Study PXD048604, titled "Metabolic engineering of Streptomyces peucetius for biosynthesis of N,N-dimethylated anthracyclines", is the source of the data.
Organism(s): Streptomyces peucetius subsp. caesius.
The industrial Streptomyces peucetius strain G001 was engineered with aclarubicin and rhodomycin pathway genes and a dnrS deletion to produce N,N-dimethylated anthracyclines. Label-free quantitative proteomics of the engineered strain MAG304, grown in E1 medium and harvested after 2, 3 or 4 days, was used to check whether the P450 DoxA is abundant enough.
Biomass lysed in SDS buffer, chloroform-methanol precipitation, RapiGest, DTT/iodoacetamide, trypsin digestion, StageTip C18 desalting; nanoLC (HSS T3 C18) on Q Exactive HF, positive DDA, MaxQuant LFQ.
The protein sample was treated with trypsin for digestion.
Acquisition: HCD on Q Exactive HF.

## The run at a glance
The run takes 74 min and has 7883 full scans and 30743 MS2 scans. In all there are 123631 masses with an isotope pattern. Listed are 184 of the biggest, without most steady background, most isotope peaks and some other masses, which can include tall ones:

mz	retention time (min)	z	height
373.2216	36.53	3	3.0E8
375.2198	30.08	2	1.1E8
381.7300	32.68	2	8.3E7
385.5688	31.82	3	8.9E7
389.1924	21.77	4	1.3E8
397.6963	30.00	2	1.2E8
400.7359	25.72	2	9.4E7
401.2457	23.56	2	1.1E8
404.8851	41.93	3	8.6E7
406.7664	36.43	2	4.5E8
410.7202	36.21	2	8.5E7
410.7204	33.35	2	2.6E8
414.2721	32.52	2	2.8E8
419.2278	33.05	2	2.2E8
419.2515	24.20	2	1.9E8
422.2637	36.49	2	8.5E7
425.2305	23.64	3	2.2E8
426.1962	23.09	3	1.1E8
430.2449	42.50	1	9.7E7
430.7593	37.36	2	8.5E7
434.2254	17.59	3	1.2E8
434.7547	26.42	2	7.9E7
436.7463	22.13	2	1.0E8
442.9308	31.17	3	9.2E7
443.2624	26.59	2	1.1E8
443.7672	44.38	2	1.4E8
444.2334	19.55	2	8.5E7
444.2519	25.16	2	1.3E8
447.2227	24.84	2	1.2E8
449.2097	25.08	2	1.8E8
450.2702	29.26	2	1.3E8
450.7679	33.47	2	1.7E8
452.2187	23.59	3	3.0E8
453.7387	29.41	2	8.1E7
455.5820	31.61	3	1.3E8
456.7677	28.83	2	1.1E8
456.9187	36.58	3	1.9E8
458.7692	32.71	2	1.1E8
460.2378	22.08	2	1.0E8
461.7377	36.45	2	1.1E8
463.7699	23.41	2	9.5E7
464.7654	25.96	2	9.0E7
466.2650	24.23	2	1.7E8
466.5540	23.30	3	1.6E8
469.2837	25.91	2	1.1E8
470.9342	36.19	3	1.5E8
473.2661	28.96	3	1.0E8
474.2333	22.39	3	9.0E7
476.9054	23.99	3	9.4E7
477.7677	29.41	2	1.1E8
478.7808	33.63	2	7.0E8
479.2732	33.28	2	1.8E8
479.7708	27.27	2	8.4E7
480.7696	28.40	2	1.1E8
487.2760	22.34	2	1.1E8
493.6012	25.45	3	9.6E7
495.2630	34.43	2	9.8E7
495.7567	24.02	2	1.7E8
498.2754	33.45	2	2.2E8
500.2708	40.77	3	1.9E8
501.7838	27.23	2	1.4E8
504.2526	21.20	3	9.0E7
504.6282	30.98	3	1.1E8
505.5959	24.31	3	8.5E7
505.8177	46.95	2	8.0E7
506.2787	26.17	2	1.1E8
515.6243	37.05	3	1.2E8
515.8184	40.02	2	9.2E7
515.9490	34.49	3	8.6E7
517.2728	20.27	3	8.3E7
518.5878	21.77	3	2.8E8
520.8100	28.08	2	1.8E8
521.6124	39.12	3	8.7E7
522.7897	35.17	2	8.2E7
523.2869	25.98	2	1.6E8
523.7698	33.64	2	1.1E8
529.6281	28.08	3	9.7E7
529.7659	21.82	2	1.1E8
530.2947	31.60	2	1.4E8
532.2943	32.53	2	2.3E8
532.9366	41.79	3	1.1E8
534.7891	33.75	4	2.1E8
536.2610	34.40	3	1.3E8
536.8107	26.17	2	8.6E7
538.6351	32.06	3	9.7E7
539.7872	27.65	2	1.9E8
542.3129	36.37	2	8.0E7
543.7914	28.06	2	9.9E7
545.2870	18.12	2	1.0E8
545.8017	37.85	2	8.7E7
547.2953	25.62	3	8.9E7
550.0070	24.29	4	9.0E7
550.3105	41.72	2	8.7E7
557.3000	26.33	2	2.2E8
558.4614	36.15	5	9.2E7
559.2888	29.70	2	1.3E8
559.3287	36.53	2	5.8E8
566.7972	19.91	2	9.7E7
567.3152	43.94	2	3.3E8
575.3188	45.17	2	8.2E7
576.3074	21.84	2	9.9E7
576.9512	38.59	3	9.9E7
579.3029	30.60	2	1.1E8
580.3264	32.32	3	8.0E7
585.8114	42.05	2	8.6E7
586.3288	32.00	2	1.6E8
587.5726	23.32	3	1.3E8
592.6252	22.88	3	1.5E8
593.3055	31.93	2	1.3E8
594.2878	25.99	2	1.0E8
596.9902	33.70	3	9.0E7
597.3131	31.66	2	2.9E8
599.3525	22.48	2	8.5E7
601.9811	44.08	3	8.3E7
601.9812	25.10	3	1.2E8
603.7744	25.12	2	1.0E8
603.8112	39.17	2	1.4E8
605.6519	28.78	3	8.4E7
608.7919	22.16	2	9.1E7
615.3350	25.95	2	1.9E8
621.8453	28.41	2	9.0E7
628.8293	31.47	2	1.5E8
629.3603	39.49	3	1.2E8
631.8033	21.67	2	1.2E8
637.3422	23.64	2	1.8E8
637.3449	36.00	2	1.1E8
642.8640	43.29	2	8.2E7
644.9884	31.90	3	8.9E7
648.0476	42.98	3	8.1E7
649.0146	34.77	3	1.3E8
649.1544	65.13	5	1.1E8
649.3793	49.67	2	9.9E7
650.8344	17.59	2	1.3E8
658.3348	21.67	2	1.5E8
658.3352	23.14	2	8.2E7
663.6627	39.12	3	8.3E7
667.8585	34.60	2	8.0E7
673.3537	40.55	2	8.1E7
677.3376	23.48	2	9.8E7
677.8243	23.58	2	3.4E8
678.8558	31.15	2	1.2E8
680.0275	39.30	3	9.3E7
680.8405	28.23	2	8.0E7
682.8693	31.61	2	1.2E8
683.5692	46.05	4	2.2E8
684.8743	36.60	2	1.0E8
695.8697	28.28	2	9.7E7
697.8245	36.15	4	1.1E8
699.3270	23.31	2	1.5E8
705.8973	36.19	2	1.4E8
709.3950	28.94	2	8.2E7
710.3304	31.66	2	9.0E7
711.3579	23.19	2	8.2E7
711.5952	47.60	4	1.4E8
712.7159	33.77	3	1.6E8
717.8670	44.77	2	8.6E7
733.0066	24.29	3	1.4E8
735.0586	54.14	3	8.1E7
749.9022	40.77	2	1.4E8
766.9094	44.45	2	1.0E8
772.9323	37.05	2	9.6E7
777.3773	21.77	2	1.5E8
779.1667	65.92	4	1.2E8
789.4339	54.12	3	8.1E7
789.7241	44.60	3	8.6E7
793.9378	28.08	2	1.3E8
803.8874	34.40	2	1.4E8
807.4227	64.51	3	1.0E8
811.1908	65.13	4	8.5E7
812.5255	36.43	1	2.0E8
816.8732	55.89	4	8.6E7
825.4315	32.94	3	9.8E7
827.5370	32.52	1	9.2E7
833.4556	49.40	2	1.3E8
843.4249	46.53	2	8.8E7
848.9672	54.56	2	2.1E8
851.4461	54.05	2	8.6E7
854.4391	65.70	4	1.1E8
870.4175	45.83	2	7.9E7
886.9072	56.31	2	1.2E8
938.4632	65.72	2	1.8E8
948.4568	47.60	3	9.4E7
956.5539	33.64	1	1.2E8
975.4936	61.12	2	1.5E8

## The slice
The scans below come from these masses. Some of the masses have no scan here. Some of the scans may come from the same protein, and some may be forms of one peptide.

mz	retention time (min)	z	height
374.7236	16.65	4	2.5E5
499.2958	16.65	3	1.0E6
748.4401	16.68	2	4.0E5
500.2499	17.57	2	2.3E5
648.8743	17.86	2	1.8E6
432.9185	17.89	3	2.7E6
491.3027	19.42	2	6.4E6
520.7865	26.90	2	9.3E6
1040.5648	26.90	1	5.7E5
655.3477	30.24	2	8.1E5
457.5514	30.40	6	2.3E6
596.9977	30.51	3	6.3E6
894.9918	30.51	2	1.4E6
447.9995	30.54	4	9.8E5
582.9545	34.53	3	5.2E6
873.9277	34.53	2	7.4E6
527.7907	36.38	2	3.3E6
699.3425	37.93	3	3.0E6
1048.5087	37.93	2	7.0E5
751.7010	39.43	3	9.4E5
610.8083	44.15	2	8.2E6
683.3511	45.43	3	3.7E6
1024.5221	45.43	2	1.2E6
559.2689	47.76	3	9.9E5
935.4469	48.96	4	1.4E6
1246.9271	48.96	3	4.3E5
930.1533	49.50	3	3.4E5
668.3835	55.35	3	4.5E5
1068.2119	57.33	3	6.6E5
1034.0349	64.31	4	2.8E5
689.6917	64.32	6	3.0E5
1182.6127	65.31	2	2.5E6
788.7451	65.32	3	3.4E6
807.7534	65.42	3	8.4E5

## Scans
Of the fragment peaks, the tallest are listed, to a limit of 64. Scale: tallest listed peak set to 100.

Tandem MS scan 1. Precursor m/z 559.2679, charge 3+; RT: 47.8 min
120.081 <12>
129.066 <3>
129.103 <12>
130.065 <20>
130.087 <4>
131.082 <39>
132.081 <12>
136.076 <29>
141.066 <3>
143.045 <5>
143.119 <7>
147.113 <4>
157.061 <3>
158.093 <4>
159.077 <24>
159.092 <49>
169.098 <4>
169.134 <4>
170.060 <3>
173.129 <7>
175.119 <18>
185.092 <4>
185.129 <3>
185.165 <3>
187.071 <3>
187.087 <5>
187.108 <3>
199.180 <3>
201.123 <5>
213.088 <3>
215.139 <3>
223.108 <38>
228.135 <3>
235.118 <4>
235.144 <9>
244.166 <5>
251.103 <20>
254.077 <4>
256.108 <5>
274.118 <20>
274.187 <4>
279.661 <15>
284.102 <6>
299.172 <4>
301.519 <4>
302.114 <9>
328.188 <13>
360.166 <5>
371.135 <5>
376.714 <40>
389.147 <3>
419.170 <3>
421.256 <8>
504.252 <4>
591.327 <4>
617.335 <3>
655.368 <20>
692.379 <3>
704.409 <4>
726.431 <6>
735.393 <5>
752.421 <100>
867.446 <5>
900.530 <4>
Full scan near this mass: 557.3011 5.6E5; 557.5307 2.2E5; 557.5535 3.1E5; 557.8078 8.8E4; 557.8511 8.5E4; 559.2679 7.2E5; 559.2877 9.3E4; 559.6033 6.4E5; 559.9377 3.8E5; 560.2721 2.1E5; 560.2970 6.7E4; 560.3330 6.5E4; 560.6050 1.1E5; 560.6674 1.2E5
Likeliest peptide: SADWSYVDPPHFVR
Confidence in the match: 0.99
Runners-up: nothing close
Assignments:
* 120.081 = imm(F)
* 131.082 = a2+
* 136.076 = imm(Y)
* 141.066 = b2-H2O+
* 158.093 = y1-NH3+
* 159.077 = b2+
* 159.092 = imm(W)
* 175.119 = y1+
* 185.092 = internal DP-CO
* 187.071 = internal AD
* 213.088 = internal DP
* 223.108 = internal SY-CO
* 235.118 = internal PH
* 251.103 = internal SY
* 256.108 = internal WS-H2O
* 274.118 = internal WS
* 274.187 = y2+
* 279.661 = y4++
* 302.114 = internal DW
* 328.188 = y5++
* 371.135 = internal DWS-H2O
* 376.714 = y6++
* 389.147 = internal DWS
* 421.256 = y3+
* 655.368 = y5+
* 735.393 = y6-NH3+
* 752.421 = y6+
* 867.446 = y7+

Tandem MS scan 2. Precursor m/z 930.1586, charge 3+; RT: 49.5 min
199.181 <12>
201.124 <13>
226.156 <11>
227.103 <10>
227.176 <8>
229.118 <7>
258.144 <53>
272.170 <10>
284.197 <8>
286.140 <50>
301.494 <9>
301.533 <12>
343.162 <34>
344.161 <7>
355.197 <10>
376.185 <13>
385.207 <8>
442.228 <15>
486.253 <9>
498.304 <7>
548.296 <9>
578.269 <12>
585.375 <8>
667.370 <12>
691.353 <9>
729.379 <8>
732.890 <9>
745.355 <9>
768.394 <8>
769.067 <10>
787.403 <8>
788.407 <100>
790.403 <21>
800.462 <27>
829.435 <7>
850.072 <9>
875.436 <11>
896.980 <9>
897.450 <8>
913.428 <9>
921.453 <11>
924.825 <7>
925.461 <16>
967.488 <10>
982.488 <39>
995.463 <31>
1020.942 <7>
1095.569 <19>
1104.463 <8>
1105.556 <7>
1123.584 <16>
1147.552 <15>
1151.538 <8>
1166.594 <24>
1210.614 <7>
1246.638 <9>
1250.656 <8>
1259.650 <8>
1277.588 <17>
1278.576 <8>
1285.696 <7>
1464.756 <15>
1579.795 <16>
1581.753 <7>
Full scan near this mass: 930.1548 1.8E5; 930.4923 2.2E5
Likeliest peptide: unknown

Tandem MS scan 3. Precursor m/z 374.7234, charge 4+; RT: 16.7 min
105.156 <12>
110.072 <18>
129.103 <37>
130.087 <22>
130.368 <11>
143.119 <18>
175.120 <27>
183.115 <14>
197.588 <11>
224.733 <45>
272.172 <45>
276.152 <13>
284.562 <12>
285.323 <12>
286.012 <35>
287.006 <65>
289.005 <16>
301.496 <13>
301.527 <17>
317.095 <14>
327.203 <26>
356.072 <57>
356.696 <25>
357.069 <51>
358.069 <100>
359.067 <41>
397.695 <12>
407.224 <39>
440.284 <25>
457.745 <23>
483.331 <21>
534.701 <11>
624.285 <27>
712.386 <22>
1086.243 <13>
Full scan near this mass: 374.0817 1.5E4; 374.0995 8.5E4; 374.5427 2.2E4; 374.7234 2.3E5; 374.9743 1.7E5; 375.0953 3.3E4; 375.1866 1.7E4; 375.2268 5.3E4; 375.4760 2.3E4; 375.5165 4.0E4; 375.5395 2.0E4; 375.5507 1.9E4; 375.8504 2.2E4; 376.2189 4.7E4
Likeliest peptide: AKAVIVTTGSQHRK
Confidence in the match: 0.90
Runners-up: nothing close
Protein: Thioredoxin reductase (trxB, A0ABY6I8M1)
Assignments:
* 110.072 = imm(H)
* 129.103 = y1-H2O+
* 130.087 = y1-NH3+
* 183.115 = b2-NH3+
* 276.152 = y4-NH3++
* 356.696 = y6++
* 407.224 = y7++
* 457.745 = y8++
* 483.331 = b5+
* 712.386 = y6+

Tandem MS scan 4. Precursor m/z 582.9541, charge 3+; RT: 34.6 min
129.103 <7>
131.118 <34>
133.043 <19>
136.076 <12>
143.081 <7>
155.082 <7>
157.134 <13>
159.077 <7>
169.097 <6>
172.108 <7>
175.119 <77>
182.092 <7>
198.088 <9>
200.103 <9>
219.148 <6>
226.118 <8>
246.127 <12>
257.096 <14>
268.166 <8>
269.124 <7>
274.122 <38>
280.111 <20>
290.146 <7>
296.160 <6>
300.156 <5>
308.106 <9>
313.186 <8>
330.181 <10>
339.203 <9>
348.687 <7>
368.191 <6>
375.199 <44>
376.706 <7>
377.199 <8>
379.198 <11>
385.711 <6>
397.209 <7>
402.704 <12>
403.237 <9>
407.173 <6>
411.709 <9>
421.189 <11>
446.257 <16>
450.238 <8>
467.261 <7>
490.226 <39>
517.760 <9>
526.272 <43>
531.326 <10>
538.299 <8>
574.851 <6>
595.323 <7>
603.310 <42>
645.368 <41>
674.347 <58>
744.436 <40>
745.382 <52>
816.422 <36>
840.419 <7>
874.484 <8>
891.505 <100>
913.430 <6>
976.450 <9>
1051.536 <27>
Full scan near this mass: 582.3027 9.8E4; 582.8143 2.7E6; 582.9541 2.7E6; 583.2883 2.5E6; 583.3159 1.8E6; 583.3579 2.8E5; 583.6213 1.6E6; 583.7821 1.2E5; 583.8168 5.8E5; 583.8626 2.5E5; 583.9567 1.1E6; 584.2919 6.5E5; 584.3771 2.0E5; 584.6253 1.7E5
Likeliest peptide: QAITAAGTGC(cam)AAALDAER
Confidence in the match: 0.99
Runners-up: nothing close
Protein: Thioredoxin reductase (trxB, A0ABY6I8M1)
Assignments:
* 133.043 = imm(C(cam))
* 172.108 = a2+
* 175.119 = y1+
* 182.092 = b2-H2O+
* 200.103 = b2+
* 296.160 = b3-NH3+
* 300.156 = internal ALD
* 313.186 = b3+
* 375.199 = y3+
* 397.209 = b4-NH3+
* 467.261 = b5-H2O+
* 490.226 = y4+
* 538.299 = b6-H2O+
* 595.323 = b7-H2O+
* 603.310 = y5+
* 674.347 = y6+
* 745.382 = y7+
* 816.422 = y8+
* 976.450 = y9+
Further peaks fit a co-eluting peptide: IC(cam)FVNKLDR (2+, m/z 582.81): b2+ 274.122, y2+ 290.146, b3+ 421.189, y4+ 531.326, y5+ 645.368, y6+ 744.436, y7+ 891.505, y8+ 1051.536

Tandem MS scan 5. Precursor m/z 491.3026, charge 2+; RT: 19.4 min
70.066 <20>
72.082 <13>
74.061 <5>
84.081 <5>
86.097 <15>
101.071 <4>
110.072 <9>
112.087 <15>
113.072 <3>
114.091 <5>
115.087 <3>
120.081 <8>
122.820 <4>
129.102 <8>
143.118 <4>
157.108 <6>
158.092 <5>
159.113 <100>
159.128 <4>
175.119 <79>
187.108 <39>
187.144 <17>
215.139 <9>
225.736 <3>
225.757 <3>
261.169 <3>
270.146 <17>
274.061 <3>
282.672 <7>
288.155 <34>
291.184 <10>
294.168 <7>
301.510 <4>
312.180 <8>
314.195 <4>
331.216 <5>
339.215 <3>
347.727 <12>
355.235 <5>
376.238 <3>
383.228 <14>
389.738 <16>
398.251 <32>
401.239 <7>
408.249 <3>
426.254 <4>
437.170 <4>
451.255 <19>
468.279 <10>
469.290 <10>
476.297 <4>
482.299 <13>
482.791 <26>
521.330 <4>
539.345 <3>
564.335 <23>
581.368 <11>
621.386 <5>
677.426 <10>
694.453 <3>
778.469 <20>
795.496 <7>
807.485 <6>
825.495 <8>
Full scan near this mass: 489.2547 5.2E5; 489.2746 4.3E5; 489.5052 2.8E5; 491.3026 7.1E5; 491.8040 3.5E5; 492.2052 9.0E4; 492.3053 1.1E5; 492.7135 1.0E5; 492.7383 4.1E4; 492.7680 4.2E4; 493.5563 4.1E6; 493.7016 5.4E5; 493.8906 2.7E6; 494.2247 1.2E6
Likeliest peptide: SVTIIHRR
Confidence in the match: 0.99
Runners-up: nothing close
Protein: Thioredoxin reductase (trxB, A0ABY6I8M1)
Assignments:
* 72.082 = imm(V)
* 74.061 = imm(T)
* 86.097 = imm(L/I)
* 110.072 = imm(H)
* 112.087 = imm(R-NH3)
* 157.108 = y1-H2O+
* 158.092 = y1-NH3+
* 159.113 = a2+
* 175.119 = y1+
* 187.108 = b2+
* 187.144 = internal TI-CO
* 215.139 = internal TI
* 270.146 = b3-H2O+
* 282.672 = y4-NH3++
* 288.155 = b3+
* 291.184 = y4++
* 294.168 = internal HR
* 314.195 = y2-NH3+
* 331.216 = y2+
* 339.215 = y5-NH3++
* 347.727 = y5++
* 383.228 = b4-H2O+
* 389.738 = y6-NH3++
* 398.251 = y6++
* 401.239 = b4+
* 451.255 = y3-NH3+
* 468.279 = y3+
* 482.299 = prec-H2O++
* 482.791 = prec-NH3++
* 564.335 = y4-NH3+
* 581.368 = y4+
* 677.426 = y5-NH3+
* 694.453 = y5+
* 778.469 = y6-NH3+
* 795.496 = y6+
* 807.485 = b7+

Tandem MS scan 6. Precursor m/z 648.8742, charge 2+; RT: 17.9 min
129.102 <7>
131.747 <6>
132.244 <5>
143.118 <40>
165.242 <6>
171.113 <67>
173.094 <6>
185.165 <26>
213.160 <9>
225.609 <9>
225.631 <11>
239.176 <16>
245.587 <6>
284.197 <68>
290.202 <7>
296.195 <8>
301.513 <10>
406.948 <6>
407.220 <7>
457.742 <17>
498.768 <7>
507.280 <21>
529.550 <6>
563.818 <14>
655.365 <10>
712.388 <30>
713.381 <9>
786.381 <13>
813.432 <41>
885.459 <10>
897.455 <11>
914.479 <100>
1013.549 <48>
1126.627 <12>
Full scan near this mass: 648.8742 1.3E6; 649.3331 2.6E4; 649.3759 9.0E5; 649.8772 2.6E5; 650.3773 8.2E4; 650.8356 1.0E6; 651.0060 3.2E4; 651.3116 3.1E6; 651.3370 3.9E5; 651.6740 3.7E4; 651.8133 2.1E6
Relative to scan 3, this peptide measures about 199.13 Da lighter. Recurring here: scan 3's y6+, y7++ and y8++. Shifted by that mass: scan 3's b5+ to 284.197 (b3+ here).
Likeliest peptide: AVIVTTGSQHRK
Confidence in the match: 0.99
Runners-up: nothing close
Protein: Thioredoxin reductase (trxB, A0ABY6I8M1)
Assignments:
* 129.102 = y1-H2O+
* 143.118 = a2+
* 171.113 = b2+
* 185.165 = internal VI-CO
* 213.160 = internal VI
* 284.197 = b3+
* 407.220 = y7++
* 457.742 = y8++
* 498.768 = y9-NH3++
* 507.280 = y9++
* 563.818 = y10++
* 655.365 = y5+
* 712.388 = y6+
* 813.432 = y7+
* 897.455 = y8-NH3+
* 914.479 = y8+
* 1013.549 = y9+
* 1126.627 = y10+

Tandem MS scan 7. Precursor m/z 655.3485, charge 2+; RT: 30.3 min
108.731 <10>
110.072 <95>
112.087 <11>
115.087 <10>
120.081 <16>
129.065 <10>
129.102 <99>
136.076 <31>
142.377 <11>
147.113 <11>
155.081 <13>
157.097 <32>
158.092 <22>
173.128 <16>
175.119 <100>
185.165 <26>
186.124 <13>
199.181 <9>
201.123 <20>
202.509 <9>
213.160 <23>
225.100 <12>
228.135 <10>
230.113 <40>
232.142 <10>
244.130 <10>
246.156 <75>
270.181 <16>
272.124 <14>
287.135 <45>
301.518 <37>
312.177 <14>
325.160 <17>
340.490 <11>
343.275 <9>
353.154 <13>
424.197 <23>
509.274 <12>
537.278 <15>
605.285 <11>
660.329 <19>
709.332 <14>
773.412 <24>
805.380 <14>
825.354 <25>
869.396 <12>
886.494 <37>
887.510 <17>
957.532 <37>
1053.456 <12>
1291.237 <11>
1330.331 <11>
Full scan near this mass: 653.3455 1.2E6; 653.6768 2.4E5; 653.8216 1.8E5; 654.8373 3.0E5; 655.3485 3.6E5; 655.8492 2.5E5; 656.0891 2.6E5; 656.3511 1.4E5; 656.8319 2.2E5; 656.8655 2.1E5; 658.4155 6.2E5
Likeliest peptide: GASHALLVEADAR
Confidence in the match: 0.99
Runners-up: nothing close
Protein: 16S rRNA (Guanine(966)-N(2))-methyltransferase RsmD (rsmD, A0ABY6ICQ2)
Assignments:
* 110.072 = imm(H)
* 112.087 = imm(R-NH3)
* 129.065 = b2+
* 158.092 = y1-NH3+
* 175.119 = y1+
* 246.156 = y2+
* 325.160 = a4+
* 353.154 = b4+
* 424.197 = b5+
* 537.278 = b6+
* 660.329 = y6+
* 773.412 = y7+
* 886.494 = y8+
* 957.532 = y9+

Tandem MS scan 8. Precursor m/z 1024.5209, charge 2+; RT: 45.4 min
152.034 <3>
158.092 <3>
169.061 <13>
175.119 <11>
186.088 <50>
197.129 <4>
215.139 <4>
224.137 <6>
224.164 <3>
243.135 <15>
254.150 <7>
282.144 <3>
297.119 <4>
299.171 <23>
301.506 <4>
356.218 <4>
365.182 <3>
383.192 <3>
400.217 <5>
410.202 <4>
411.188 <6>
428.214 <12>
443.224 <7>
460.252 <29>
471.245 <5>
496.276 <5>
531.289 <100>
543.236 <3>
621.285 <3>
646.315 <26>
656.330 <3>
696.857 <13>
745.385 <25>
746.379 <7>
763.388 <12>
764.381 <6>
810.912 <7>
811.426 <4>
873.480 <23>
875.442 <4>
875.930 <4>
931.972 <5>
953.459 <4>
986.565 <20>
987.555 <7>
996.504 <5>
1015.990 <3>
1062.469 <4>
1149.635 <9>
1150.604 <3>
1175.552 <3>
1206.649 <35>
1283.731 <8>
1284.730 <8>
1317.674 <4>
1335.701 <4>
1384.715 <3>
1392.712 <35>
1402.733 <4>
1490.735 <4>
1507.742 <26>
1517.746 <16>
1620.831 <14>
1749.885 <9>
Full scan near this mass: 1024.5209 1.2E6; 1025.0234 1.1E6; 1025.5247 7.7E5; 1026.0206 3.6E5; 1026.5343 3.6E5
Likeliest peptide: GQLELDGEGYLKVDAPSTR
Confidence in the match: 0.99
Runners-up: nothing close
Protein: Thioredoxin reductase (trxB, A0ABY6I8M1)
Assignments:
* 158.092 = a2+
* 169.061 = b2-NH3+
* 175.119 = y1+
* 186.088 = b2+
* 215.139 = internal LE-CO
* 243.135 = internal LE
* 282.144 = b3-NH3+
* 299.171 = b3+
* 356.218 = internal LEL
* 383.192 = internal VDAP
* 400.217 = a4+
* 410.202 = b4-H2O+
* 411.188 = b4-NH3+
* 428.214 = b4+
* 443.224 = y4-NH3+
* 460.252 = y4+
* 471.245 = internal LELD
* 531.289 = y5+
* 646.315 = y6+
* 656.330 = b6+
* 696.857 = y13++
* 745.385 = y7+
* 810.912 = y15++
* 873.480 = y8+
* 875.442 = y16++
* 931.972 = y17++
* 986.565 = y9+
* 1062.469 = b10+
* 1149.635 = y10+
* 1175.552 = b11+
* 1206.649 = y11+
* 1317.674 = y12-H2O+
* 1335.701 = y12+
* 1384.715 = b13-H2O+
* 1392.712 = y13+
* 1402.733 = b13+
* 1490.735 = y14-NH3+
* 1507.742 = y14+
* 1517.746 = b14+
* 1620.831 = y15+
* 1749.885 = y16+

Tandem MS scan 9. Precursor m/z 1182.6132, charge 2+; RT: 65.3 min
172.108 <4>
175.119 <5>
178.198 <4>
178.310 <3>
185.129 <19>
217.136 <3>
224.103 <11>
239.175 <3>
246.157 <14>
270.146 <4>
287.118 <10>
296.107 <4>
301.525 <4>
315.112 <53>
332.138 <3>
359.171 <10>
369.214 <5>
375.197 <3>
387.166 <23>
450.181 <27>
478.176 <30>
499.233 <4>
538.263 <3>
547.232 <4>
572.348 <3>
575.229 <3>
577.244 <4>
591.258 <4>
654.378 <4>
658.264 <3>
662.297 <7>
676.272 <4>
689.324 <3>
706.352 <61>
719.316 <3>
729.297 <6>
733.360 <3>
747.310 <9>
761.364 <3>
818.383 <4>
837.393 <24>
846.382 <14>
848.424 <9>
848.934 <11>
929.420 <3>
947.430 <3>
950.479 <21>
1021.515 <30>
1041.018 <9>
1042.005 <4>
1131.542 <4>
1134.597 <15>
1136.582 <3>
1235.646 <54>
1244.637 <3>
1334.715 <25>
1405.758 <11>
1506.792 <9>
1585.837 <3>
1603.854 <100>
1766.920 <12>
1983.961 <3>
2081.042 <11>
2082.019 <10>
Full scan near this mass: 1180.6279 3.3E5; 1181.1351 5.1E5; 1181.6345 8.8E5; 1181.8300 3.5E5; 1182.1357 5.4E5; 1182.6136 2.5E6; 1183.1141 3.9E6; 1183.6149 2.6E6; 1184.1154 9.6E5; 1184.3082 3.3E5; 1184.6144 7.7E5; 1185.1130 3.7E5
Likeliest peptide: IAVPGC(cam)YPTAVTLALMPAYEAR
Confidence in the match: 0.99
Runners-up: nothing close
Assignments:
* 175.119 = y1+
* 185.129 = b2+
* 246.157 = y2+
* 270.146 = internal PTA
* 315.112 = internal PGC(cam)
* 369.214 = internal PTAV
* 375.197 = y3+
* 478.176 = internal PGC(cam)Y
* 538.263 = y4+
* 575.229 = internal PGC(cam)YP
* 676.272 = internal PGC(cam)YPT
* 689.324 = y6-NH3+
* 706.352 = y6+
* 761.364 = b7+
* 837.393 = y7+
* 950.479 = y8+
* 1021.515 = y9+
* 1041.018 = y19++
* 1134.597 = y10+
* 1235.646 = y11+
* 1334.715 = y12+
* 1405.758 = y13+
* 1506.792 = y14+
* 1585.837 = y15-H2O+
* 1603.854 = y15+
* 1766.920 = y16+
* 1983.961 = y18+
* 2081.042 = y19+

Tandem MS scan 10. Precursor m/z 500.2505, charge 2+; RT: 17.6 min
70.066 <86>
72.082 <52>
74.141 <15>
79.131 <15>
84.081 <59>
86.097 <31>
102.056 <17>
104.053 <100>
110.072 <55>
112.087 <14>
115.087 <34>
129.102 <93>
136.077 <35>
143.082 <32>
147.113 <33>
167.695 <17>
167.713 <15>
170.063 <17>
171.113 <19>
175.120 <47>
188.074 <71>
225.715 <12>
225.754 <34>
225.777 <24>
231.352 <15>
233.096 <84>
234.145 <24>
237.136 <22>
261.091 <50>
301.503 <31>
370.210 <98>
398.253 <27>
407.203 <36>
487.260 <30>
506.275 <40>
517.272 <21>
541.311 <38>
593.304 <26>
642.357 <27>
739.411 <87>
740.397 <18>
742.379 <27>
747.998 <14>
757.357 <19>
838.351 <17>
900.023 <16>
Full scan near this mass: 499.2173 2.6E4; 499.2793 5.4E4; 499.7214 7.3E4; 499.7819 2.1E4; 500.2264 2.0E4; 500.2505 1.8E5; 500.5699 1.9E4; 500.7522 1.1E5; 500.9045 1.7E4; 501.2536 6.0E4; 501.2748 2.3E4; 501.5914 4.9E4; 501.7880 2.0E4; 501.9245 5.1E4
Likeliest peptide: MEPTAHVSK
Confidence in the match: 0.80
Runners-up: anything else - 0.20
Assignments:
* 70.066 = imm(P)
* 72.082 = imm(V)
* 84.081 = imm(K-NH3)
* 102.056 = imm(E)
* 104.053 = imm(M)
* 110.072 = imm(H)
* 129.102 = y1-H2O+
* 147.113 = y1+
* 233.096 = a2+
* 234.145 = y2+
* 237.136 = internal HV
* 261.091 = b2+
* 370.210 = y7++
* 407.203 = internal PTAH
* 506.275 = internal PTAHV
* 541.311 = y5+
* 593.304 = internal PTAHVS
* 642.357 = y6+
* 739.411 = y7+

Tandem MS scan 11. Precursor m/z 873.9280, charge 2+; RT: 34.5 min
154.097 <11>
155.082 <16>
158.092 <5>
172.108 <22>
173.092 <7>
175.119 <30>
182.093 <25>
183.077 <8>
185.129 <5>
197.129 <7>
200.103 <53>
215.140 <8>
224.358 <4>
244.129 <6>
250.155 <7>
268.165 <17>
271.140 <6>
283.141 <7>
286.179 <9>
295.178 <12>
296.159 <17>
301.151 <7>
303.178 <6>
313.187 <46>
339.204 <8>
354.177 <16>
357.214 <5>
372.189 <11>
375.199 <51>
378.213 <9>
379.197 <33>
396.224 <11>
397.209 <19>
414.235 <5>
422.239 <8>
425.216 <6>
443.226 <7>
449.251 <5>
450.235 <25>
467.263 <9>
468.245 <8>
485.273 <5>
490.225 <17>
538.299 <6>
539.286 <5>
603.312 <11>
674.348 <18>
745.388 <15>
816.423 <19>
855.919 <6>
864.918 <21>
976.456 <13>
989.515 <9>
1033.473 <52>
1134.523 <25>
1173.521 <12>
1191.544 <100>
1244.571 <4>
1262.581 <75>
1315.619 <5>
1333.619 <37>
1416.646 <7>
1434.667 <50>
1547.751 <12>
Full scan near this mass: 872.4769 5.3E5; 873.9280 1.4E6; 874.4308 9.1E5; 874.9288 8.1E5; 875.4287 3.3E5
The same neutral mass as scan 4, in a different charge state and at about the same time. Recurring here: scan 4's y1+, y3+, y4+, y5+, y6+, y7+, y8+ and y9+.
Likeliest peptide: QAITAAGTGC(cam)AAALDAER
Confidence in the match: 0.99
Runners-up: nothing close
Protein: Thioredoxin reductase (trxB, A0ABY6I8M1)
Assignments:
* 155.082 = internal TA-H2O
* 158.092 = y1-NH3+
* 172.108 = a2+
* 173.092 = internal TA
* 175.119 = y1+
* 182.093 = b2-H2O+
* 183.077 = b2-NH3+
* 185.129 = internal AI
* 197.129 = internal IT-H2O
* 200.103 = b2+
* 215.140 = internal IT
* 244.129 = internal TAA
* 268.165 = internal AIT-H2O
* 286.179 = internal AIT
* 295.178 = b3-H2O+
* 296.159 = b3-NH3+
* 301.151 = internal TAAG
* 313.187 = b3+
* 357.214 = internal AITA
* 375.199 = y3+
* 396.224 = b4-H2O+
* 397.209 = b4-NH3+
* 414.235 = b4+
* 467.263 = b5-H2O+
* 468.245 = b5-NH3+
* 485.273 = b5+
* 490.225 = y4+
* 538.299 = b6-H2O+
* 539.286 = b6-NH3+
* 603.312 = y5+
* 674.348 = y6+
* 745.388 = y7+
* 816.423 = y8+
* 864.918 = prec-H2O++
* 976.456 = y9+
* 1033.473 = y10+
* 1134.523 = y11+
* 1191.544 = y12+
* 1244.571 = y13-H2O+
* 1262.581 = y13+
* 1315.619 = y14-H2O+
* 1333.619 = y14+
* 1416.646 = y15-H2O+
* 1434.667 = y15+
* 1547.751 = y16+

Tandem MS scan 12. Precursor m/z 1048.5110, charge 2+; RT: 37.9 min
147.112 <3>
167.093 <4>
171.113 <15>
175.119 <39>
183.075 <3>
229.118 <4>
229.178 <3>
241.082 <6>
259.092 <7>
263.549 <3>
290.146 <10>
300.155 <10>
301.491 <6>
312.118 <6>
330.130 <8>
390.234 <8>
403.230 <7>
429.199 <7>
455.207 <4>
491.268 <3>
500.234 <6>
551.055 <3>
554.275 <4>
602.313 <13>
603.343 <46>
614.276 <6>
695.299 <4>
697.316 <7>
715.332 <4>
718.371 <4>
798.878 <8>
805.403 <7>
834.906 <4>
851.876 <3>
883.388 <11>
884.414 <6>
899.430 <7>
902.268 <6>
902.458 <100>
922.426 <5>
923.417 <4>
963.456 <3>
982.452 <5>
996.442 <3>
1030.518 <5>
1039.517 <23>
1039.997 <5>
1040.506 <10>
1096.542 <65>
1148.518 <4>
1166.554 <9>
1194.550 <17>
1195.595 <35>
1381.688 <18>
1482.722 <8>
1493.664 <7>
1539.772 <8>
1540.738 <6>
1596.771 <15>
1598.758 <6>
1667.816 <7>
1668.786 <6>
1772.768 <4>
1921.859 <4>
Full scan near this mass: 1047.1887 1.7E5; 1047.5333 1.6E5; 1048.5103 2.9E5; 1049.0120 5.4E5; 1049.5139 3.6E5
Likeliest peptide: AVEEAGGTWVGHPSDTVIDR
Confidence in the match: 0.99
Runners-up: nothing close
Assignments:
* 171.113 = b2+
* 175.119 = y1+
* 229.118 = internal VE
* 241.082 = internal EE-H2O
* 259.092 = internal EE
* 290.146 = y2+
* 300.155 = b3+
* 312.118 = internal EEA-H2O
* 330.130 = internal EEA
* 403.230 = y3+
* 429.199 = b4+
* 500.234 = b5+
* 603.343 = y5+
* 614.276 = b7+
* 697.316 = b8-H2O+
* 715.332 = b8+
* 718.371 = y6+
* 805.403 = y7+
* 883.388 = b9-H2O+
* 902.458 = y8+
* 963.456 = y18++
* 982.452 = b10-H2O+
* 1039.517 = y9+
* 1039.997 = prec-NH3++
* 1040.506 = prec-NH3++ isotope
* 1096.542 = y10+
* 1166.554 = a12+
* 1194.550 = b12+
* 1195.595 = y11+
* 1381.688 = y12+
* 1482.722 = y13+
* 1493.664 = b15+
* 1539.772 = y14+
* 1596.771 = y15+
* 1667.816 = y16+

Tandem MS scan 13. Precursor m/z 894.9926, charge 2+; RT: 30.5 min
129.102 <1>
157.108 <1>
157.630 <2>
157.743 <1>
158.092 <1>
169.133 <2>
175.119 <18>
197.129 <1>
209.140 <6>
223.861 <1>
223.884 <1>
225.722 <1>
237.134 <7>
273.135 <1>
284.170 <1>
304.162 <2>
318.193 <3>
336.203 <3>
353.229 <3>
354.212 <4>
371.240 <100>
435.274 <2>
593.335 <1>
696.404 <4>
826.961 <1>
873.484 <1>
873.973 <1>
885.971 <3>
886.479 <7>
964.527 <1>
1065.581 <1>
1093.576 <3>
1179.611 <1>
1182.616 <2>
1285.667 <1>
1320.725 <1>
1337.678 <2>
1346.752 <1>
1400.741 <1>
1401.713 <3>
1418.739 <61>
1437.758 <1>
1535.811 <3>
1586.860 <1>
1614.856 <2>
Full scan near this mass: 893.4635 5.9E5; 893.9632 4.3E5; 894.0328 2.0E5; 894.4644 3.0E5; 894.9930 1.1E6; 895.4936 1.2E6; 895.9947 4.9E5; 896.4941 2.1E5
Likeliest peptide: HVVVSAGGTREPLDPVR
Confidence in the match: 0.99
Runners-up: nothing close
Protein: Coenzyme A biosynthesis bifunctional protein CoaBC (coaBC, A0ABY6I5B3)
Assignments:
* 157.108 = y1-H2O+
* 158.092 = y1-NH3+
* 169.133 = internal PV-CO
* 175.119 = y1+
* 197.129 = internal PV
* 209.140 = a2+
* 237.134 = b2+
* 318.193 = b3-H2O+
* 336.203 = b3+
* 353.229 = y3-H2O+
* 354.212 = y3-NH3+
* 371.240 = y3+
* 435.274 = b4+
* 593.335 = b6+
* 696.404 = y6+
* 886.479 = prec-NH3++
* 964.527 = b10+
* 1065.581 = a11+
* 1093.576 = b11+
* 1179.611 = y11-NH3+
* 1337.678 = y13-NH3+
* 1400.741 = b14-H2O+
* 1401.713 = b14-NH3+
* 1418.739 = b14+
* 1535.811 = y15-NH3+
* 1586.860 = a16+
* 1614.856 = b16+

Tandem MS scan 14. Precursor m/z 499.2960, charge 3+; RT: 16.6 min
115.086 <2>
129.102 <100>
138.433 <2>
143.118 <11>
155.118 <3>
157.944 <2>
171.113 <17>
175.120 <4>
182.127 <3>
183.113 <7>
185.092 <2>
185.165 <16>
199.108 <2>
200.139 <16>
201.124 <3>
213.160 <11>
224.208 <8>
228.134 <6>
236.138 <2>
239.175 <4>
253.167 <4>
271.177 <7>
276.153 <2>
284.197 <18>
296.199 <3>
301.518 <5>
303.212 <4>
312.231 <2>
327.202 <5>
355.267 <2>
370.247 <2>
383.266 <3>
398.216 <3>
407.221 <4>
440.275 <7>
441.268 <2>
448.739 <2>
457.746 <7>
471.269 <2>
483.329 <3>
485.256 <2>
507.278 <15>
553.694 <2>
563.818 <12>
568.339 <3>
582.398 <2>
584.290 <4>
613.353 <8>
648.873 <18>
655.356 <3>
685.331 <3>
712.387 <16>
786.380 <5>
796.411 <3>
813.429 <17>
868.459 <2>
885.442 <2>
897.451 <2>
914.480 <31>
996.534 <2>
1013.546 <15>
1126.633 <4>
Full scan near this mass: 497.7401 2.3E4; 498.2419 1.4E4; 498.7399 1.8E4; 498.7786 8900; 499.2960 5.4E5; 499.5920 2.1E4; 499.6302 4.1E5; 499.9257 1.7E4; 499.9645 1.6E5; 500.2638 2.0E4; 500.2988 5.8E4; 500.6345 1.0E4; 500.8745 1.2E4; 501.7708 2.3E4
The same neutral mass as scan 3, at another charge and at about the same time. Shared peaks include that scan's b5+, y6+, y7++ and y8++.
Likeliest peptide: AKAVIVTTGSQHRK
Confidence in the match: 0.99
Runners-up: nothing close
Protein: Thioredoxin reductase (trxB, A0ABY6I8M1)
Assignments:
* 129.102 = y1-H2O+
* 143.118 = internal AV-CO
* 171.113 = internal AV
* 182.127 = b2-H2O+
* 183.113 = b2-NH3+
* 185.165 = internal VI-CO
* 200.139 = b2+
* 201.124 = internal VT
* 213.160 = internal VI
* 253.167 = b3-H2O+
* 271.177 = b3+
* 276.153 = y4-NH3++
* 284.197 = internal AVI
* 303.212 = y2+
* 312.231 = internal VIV
* 370.247 = b4+
* 383.266 = internal AVIV
* 398.216 = y7-H2O++
* 407.221 = y7++
* 440.275 = y3+
* 448.739 = y8-H2O++
* 457.746 = y8++
* 483.329 = b5+
* 507.278 = y9++
* 563.818 = y10++
* 568.339 = y4+
* 582.398 = b6+
* 613.353 = y11++
* 648.873 = y12++
* 655.356 = y5+
* 712.387 = y6+
* 796.411 = y7-NH3+
* 813.429 = y7+
* 897.451 = y8-NH3+
* 914.480 = y8+
* 996.534 = y9-NH3+
* 1013.546 = y9+
* 1126.633 = y10+

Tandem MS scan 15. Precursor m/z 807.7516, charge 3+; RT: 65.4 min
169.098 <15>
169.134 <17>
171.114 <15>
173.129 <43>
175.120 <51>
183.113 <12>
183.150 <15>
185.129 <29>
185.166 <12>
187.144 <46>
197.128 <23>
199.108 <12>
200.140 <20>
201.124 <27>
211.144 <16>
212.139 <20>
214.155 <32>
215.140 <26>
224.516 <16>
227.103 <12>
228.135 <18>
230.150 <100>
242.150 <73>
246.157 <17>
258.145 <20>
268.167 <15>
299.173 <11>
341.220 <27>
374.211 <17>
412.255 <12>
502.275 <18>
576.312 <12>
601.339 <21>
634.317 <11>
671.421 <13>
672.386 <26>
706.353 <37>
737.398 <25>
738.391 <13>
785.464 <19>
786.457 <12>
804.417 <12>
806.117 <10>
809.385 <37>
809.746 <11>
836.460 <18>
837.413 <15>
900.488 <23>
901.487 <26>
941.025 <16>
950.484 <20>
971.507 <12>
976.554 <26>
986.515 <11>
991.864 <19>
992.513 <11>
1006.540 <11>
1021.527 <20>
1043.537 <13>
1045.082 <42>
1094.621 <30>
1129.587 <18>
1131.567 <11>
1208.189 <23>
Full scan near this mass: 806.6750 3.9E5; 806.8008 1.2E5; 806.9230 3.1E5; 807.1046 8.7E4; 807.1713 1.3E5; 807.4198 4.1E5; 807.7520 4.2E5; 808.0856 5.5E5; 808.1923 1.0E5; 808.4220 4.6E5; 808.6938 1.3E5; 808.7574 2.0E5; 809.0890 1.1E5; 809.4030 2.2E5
Likeliest peptide: (cam)-IAVPGC(cam)YPTAVTLALMPAYEAR
Confidence in the match: 0.40
Runners-up: TLTDPTPLYFAAGTADLAVQQAR isolated at M+1 - 0.15; anything else - 0.45
Assignments, assuming the first:
* 171.114 = b1+
* 175.120 = y1+
* 214.155 = a2+
* 242.150 = b2+
* 246.157 = y2+
* 268.167 = internal AVP
* 341.220 = b3+
* 706.353 = y6+
* 950.484 = y8+
* 1021.527 = y9+

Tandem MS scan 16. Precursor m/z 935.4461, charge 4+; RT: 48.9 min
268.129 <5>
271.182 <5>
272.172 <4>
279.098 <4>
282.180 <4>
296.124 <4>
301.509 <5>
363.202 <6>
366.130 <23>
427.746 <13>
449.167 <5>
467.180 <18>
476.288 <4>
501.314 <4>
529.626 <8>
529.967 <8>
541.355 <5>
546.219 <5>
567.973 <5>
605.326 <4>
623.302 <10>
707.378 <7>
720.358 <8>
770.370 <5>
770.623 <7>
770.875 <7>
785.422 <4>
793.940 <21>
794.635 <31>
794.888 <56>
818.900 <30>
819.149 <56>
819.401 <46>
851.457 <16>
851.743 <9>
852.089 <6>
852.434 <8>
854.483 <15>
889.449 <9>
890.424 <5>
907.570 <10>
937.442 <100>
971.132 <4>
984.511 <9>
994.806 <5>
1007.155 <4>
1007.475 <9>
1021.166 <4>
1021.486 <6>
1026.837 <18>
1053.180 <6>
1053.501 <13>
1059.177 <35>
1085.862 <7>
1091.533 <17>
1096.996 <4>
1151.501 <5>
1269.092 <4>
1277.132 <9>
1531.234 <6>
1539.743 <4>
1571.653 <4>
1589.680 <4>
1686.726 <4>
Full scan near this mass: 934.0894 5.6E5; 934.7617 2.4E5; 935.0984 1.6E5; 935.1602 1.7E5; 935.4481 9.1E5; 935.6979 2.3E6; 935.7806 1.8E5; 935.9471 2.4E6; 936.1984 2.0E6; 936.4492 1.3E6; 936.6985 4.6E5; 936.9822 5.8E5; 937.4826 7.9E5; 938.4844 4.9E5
Likeliest peptide: SYDTPPPALEDGTEFSQSDDARYQTIPSELRPR
Confidence in the match: 0.90
Runners-up: nothing close
Assignments:
* 271.182 = y4++
* 272.172 = y2+
* 282.180 = internal PAL
* 363.202 = internal PPPA
* 366.130 = b3+
* 427.746 = y7++
* 449.167 = b4-H2O+
* 467.180 = b4+
* 476.288 = internal PPPAL
* 529.626 = y13+++
* 541.355 = y4+
* 546.219 = b5-H2O+
* 567.973 = y14+++
* 605.326 = internal PPPALE
* 623.302 = internal PPALED
* 785.422 = y13-NH3++
* 793.940 = y13++
* 851.457 = y14++
* 851.743 = y22+++
* 854.483 = y7+
* 1026.837 = y27+++
* 1053.501 = b10-H2O+
* 1059.177 = y28+++
* 1091.533 = y29+++
* 1277.132 = y22++
* 1531.234 = y27-NH3++
* 1539.743 = y27++

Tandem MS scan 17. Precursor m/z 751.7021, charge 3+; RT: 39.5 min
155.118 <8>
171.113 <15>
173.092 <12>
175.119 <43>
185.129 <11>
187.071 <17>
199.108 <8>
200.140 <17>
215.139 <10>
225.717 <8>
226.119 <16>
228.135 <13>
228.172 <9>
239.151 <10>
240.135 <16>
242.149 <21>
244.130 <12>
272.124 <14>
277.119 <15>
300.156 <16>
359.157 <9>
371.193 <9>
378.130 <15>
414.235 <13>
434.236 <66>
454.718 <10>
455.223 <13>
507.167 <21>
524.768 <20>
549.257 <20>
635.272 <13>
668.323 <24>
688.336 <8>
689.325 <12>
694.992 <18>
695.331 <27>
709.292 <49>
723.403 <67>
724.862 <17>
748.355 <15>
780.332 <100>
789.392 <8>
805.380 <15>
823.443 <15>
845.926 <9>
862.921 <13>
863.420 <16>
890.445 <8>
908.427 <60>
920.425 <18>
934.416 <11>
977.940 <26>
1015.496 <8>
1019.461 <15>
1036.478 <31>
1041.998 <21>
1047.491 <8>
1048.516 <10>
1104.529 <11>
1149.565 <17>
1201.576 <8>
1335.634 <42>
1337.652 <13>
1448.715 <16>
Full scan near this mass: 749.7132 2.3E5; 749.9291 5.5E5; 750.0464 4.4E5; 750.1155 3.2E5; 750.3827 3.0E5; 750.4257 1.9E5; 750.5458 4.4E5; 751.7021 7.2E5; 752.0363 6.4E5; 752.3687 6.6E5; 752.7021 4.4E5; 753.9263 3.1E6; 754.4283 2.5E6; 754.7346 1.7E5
Likeliest peptide: AVKDDFEIGELQKAC(cam)DSTAR
Confidence in the match: 0.99
Runners-up: nothing close
Assignments:
* 171.113 = b2+
* 173.092 = internal TA
* 175.119 = y1+
* 187.071 = internal GE
* 199.108 = b4-NH3++
* 200.140 = internal KA
* 228.172 = internal VK
* 242.149 = internal LQ
* 244.130 = internal KD
* 277.119 = internal FE
* 300.156 = internal EIG
* 359.157 = internal KDD
* 371.193 = internal ELQ
* 378.130 = internal DDF
* 414.235 = b4+
* 434.236 = y4+
* 454.718 = y8++
* 549.257 = y5+
* 668.323 = y12++
* 709.292 = y6+
* 724.862 = y13++
* 780.332 = y7+
* 789.392 = y14++
* 805.380 = b7+
* 862.921 = y15++
* 863.420 = y15++ isotope
* 908.427 = y8+
* 920.425 = y16++
* 977.940 = y17++
* 1019.461 = y9-NH3+
* 1036.478 = y9+
* 1041.998 = y18++
* 1104.529 = b10+
* 1149.565 = y10+
* 1335.634 = y12+
* 1448.715 = y13+

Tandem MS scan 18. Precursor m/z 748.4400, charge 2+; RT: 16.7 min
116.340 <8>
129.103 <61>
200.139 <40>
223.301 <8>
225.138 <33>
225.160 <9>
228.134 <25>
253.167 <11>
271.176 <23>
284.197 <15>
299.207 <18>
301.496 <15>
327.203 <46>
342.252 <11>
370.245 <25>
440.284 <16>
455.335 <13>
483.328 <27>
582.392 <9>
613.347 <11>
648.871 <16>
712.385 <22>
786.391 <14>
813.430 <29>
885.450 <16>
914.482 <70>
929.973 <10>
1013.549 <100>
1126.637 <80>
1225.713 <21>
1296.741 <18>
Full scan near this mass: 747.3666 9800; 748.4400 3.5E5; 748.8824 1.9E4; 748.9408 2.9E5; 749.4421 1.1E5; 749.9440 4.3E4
The same neutral mass as scan 14, in a different charge state and at about the same time. The peaks in common include that scan's b6+, y6+, y7+, y8+, y9+, y10+, y11++ and y12++.
Likeliest peptide: AKAVIVTTGSQHRK
Confidence in the match: 0.99
Runners-up: nothing close
Protein: Thioredoxin reductase (trxB, A0ABY6I8M1)
Assignments:
* 129.103 = y1-H2O+
* 200.139 = b2+
* 253.167 = b3-H2O+
* 271.176 = b3+
* 284.197 = internal AVI
* 299.207 = internal KAV
* 342.252 = a4+
* 370.245 = b4+
* 455.335 = a5+
* 483.328 = b5+
* 582.392 = b6+
* 613.347 = y11++
* 648.871 = y12++
* 712.385 = y6+
* 813.430 = y7+
* 914.482 = y8+
* 1013.549 = y9+
* 1126.637 = y10+
* 1225.713 = y11+
* 1296.741 = y12+

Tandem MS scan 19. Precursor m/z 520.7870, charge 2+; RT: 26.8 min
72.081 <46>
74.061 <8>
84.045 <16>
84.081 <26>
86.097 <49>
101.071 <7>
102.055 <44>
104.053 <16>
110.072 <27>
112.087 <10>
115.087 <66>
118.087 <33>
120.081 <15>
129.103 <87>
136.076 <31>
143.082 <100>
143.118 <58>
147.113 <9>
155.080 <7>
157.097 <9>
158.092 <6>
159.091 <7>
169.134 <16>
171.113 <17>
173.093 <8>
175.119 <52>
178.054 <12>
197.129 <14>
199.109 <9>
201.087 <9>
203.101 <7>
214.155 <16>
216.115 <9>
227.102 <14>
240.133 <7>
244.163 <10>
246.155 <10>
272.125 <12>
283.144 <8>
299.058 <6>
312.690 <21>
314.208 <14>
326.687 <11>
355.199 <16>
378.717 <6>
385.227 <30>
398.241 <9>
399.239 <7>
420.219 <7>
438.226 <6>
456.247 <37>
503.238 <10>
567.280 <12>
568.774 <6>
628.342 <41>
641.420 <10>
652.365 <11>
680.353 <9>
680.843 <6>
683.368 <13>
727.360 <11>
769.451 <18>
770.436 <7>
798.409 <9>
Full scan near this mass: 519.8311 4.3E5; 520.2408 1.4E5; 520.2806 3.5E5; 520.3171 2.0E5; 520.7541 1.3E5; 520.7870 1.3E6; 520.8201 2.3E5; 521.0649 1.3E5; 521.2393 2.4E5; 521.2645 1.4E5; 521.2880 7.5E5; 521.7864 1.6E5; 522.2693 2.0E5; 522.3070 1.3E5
Likeliest peptide: AAEPEKTPVV
Confidence in the match: 0.90
Runners-up: nothing close
Protein: Thioredoxin reductase (trxB, A0ABY6I8M1)
Assignments:
* 72.081 = imm(V)
* 74.061 = imm(T)
* 84.045 = imm(E-H2O)
* 84.081 = imm(K-NH3)
* 102.055 = imm(E)
* 115.087 = a2+
* 118.087 = y1+
* 143.082 = b2+
* 272.125 = b3+
* 314.208 = y3+
* 355.199 = internal PEK
* 385.227 = y7++
* 456.247 = internal PEKT
* 652.365 = internal PEKTPV
* 727.360 = b7+
* 769.451 = y7+

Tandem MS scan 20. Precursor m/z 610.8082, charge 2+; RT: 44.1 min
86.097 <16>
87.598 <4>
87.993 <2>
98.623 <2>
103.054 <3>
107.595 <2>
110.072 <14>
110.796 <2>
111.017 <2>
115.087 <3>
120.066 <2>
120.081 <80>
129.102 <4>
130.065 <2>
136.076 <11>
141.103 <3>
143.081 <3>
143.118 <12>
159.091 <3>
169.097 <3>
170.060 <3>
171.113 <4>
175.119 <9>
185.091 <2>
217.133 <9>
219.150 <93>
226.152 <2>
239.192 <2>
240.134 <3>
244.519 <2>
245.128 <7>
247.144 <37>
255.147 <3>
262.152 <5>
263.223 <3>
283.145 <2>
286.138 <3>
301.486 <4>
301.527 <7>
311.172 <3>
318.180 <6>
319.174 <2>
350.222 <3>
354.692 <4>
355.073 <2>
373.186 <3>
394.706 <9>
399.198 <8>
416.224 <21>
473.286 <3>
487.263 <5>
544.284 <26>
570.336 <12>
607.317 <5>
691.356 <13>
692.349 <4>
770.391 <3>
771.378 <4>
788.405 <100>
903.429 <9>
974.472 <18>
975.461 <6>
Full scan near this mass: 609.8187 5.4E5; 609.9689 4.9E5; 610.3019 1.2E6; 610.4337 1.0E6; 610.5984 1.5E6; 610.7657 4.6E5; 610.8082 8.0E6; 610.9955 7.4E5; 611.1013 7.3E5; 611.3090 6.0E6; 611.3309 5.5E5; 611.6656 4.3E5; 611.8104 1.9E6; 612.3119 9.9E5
Likeliest peptide: FVADPFGAPGSR
Confidence in the match: 0.98
Runners-up: nothing close
Assignments:
* 120.081 = imm(F)
* 141.103 = internal AP-CO
* 143.118 = internal VA-CO
* 169.097 = internal AP
* 171.113 = internal VA
* 175.119 = y1+
* 219.150 = a2+
* 245.128 = y2-NH3+
* 247.144 = b2+
* 262.152 = y2+
* 286.138 = internal VAD
* 318.180 = b3+
* 319.174 = y3+
* 373.186 = internal PFGA
* 394.706 = y8++
* 399.198 = y4-NH3+
* 416.224 = y4+
* 487.263 = y5+
* 544.284 = y6+
* 691.356 = y7+
* 770.391 = y8-H2O+
* 771.378 = y8-NH3+
* 788.405 = y8+
* 903.429 = y9+
* 974.472 = y10+

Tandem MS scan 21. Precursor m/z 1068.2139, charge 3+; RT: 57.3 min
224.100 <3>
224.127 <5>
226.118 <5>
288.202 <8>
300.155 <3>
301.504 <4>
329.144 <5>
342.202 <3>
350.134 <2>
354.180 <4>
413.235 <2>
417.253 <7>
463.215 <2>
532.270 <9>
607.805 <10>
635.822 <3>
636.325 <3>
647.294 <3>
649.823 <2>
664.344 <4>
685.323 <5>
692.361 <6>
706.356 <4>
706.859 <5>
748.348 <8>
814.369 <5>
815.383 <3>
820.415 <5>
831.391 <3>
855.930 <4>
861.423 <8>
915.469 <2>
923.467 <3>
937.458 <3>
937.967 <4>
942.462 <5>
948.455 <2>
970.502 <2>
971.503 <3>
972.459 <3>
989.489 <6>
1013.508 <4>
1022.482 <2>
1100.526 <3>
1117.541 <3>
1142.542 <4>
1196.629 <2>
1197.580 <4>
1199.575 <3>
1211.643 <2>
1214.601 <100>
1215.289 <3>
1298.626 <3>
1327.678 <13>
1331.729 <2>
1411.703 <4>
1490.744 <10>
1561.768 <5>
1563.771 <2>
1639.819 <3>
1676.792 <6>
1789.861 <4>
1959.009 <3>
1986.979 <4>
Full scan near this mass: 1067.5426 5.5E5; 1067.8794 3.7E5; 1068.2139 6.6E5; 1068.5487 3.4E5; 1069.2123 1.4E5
Likeliest peptide: AEQAEREKAEGVILDAYLPQQLTDDELR isolated at M+2
Confidence in the match: 0.99
Runners-up: nothing close
Assignments:
* 226.118 = internal PQ
* 288.202 = y2+
* 300.155 = internal LDA
* 329.144 = b3+
* 342.202 = internal ILD
* 350.134 = internal DAY
* 413.235 = internal ILDA
* 417.253 = y3+
* 463.215 = b8-NH3++
* 532.270 = y4+
* 607.805 = y10++
* 647.294 = y5+
* 649.823 = b12++
* 664.344 = y11++
* 685.323 = b6+
* 706.356 = b13++
* 706.859 = b13++ isotope
* 748.348 = y6+
* 814.369 = b7+
* 820.415 = b15++
* 855.930 = b16++
* 861.423 = y7+
* 937.458 = b17++
* 937.967 = b17++ isotope
* 942.462 = b8+
* 972.459 = y8-NH3+
* 989.489 = y8+
* 1013.508 = b9+
* 1100.526 = y9-NH3+
* 1117.541 = y9+
* 1142.542 = b10+
* 1197.580 = y10-NH3+
* 1199.575 = b11+
* 1214.601 = y10+
* 1298.626 = b12+
* 1327.678 = y11+
* 1411.703 = b13+
* 1490.744 = y12+
* 1561.768 = y13+
* 1639.819 = b15+
* 1676.792 = y14+
* 1789.861 = y15+
* 1959.009 = a18+
* 1986.979 = b18+

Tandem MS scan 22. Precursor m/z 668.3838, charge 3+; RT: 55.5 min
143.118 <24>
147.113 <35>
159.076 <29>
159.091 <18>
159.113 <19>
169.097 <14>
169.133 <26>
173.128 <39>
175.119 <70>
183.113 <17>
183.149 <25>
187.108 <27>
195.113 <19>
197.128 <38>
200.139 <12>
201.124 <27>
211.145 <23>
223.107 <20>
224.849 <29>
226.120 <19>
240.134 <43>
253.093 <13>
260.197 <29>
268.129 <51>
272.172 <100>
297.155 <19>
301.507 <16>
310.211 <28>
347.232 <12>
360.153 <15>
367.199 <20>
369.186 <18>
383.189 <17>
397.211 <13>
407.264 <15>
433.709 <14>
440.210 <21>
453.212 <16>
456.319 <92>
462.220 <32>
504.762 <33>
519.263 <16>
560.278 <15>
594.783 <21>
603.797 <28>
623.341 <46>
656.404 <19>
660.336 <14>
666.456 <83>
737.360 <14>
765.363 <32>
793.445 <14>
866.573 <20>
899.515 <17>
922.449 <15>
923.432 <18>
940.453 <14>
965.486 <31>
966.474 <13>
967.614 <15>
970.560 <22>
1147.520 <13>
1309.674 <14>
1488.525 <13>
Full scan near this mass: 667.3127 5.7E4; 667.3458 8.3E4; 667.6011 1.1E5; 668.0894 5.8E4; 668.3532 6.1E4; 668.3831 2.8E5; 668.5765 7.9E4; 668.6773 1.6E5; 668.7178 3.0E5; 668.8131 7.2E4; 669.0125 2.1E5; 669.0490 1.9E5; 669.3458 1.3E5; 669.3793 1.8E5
Likeliest peptide: DADGRLHTGITSIPLPVLK
Confidence in the match: 0.99
Runners-up: nothing close
Assignments:
* 147.113 = y1+
* 159.076 = a2+
* 260.197 = y2+
* 310.211 = internal LPV
* 383.189 = b7++
* 407.264 = internal PLPV
* 433.709 = b8++
* 453.212 = b9-H2O++
* 456.319 = y4+
* 462.220 = b9++
* 560.278 = b11-H2O++
* 603.797 = b12-H2O++
* 660.336 = b13-H2O++
* 666.456 = y6+
* 765.363 = b7+
* 866.573 = y8+
* 923.432 = b9+
* 967.614 = y9+
Further peaks fit a co-eluting peptide: VSVLDHGMTVGDGIFETVK (3+, m/z 668.68): b2+ 187.108, y3+ 347.232, y5+ 623.341, y7+ 793.445, b9+ 940.453

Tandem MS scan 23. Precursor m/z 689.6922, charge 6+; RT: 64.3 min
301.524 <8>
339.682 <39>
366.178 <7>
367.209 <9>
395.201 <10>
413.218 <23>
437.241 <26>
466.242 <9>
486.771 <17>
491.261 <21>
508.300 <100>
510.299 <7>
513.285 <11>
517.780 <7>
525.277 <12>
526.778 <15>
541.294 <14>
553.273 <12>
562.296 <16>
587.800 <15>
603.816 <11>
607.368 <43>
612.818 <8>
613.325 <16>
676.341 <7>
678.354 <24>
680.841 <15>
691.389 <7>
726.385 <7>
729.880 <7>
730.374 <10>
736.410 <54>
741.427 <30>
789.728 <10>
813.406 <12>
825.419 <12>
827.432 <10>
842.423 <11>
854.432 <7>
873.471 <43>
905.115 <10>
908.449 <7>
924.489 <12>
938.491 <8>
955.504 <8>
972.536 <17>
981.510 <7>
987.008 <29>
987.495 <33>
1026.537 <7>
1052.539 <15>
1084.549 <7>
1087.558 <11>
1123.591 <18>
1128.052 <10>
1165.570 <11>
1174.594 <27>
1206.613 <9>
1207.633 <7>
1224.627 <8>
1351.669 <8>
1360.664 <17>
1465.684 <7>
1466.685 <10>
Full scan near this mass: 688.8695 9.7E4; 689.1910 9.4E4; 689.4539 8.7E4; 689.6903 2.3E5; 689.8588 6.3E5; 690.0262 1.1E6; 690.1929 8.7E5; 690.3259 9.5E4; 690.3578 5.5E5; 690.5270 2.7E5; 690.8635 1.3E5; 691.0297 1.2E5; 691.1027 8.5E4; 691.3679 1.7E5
Likeliest peptide: VVPTASALHFVGAATWSALSGHPVSTEVWSDVHEVPHVR
Confidence in the match: 0.90
Runners-up: nothing close
Protein: Coenzyme A biosynthesis bifunctional protein CoaBC (coaBC, A0ABY6I5B3)
Assignments:
* 366.178 = internal VHE
* 395.201 = internal LSGH
* 437.241 = y7++
* 486.771 = y8++
* 508.300 = y4+
* 541.294 = internal PTASAL
* 587.800 = y10++
* 607.368 = y5+
* 680.841 = y11++
* 730.374 = y12++
* 736.410 = y6+
* 789.728 = y21+++
* 813.406 = y22+++
* 842.423 = y23+++
* 873.471 = y7+
* 955.504 = y8-NH3+
* 972.536 = y8+
* 987.008 = y17++
* 1087.558 = y9+
* 1174.594 = y10+
* 1360.664 = y11+

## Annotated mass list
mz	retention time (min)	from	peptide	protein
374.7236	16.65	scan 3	AKAVIVTTGSQHRK	trxB
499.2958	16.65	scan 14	AKAVIVTTGSQHRK	trxB
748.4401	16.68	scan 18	AKAVIVTTGSQHRK	trxB
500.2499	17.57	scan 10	MEPTAHVSK (uncertain)	-
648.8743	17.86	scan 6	AVIVTTGSQHRK	trxB
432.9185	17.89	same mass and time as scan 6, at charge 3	AVIVTTGSQHRK	trxB
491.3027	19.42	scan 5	SVTIIHRR	trxB
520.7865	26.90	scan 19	AAEPEKTPVV	trxB
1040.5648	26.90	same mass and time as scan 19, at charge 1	AAEPEKTPVV	trxB
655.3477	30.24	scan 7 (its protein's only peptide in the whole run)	GASHALLVEADAR	rsmD (rests on one peptide)
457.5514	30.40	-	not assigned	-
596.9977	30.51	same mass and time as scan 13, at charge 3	HVVVSAGGTREPLDPVR	coaBC
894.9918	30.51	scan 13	HVVVSAGGTREPLDPVR	coaBC
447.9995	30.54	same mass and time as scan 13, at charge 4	HVVVSAGGTREPLDPVR	coaBC
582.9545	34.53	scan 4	QAITAAGTGC(cam)AAALDAER	trxB
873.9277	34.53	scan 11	QAITAAGTGC(cam)AAALDAER	trxB
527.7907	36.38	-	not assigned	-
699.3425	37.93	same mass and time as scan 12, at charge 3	AVEEAGGTWVGHPSDTVIDR	-
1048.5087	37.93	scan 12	AVEEAGGTWVGHPSDTVIDR	-
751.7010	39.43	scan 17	AVKDDFEIGELQKAC(cam)DSTAR	-
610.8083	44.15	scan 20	FVADPFGAPGSR	-
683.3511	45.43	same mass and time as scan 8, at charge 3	GQLELDGEGYLKVDAPSTR	trxB
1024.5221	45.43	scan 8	GQLELDGEGYLKVDAPSTR	trxB
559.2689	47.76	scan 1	SADWSYVDPPHFVR	-
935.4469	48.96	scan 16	SYDTPPPALEDGTEFSQSDDARYQTIPSELRPR	-
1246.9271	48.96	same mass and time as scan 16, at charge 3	SYDTPPPALEDGTEFSQSDDARYQTIPSELRPR	-
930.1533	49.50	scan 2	not assigned	-
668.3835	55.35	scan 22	DADGRLHTGITSIPLPVLK	-
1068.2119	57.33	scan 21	AEQAEREKAEGVILDAYLPQQLTDDELR isolated at M+2	-
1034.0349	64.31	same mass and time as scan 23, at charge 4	VVPTASALHFVGAATWSALSGHPVSTEVWSDVHEVPHVR	coaBC
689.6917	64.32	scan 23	VVPTASALHFVGAATWSALSGHPVSTEVWSDVHEVPHVR	coaBC
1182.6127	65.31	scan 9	IAVPGC(cam)YPTAVTLALMPAYEAR	-
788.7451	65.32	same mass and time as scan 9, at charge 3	IAVPGC(cam)YPTAVTLALMPAYEAR	-
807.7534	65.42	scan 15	(cam)-IAVPGC(cam)YPTAVTLALMPAYEAR (only a guess)	-

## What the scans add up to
- Scans 3, 4, 5, 6, 8, 11, 14, 18 and 19: 6 peptides of Thioredoxin reductase (trxB, A0ABY6I8M1). These scans cover residues 106-119, 171-178, 250-268, 287-304 and 315-324 of its 324 residues.
- Scans 13 and 23: 2 peptides of Coenzyme A biosynthesis bifunctional protein CoaBC (coaBC, A0ABY6I5B3). These scans cover residues 43-81 and 197-213 of its 408 residues.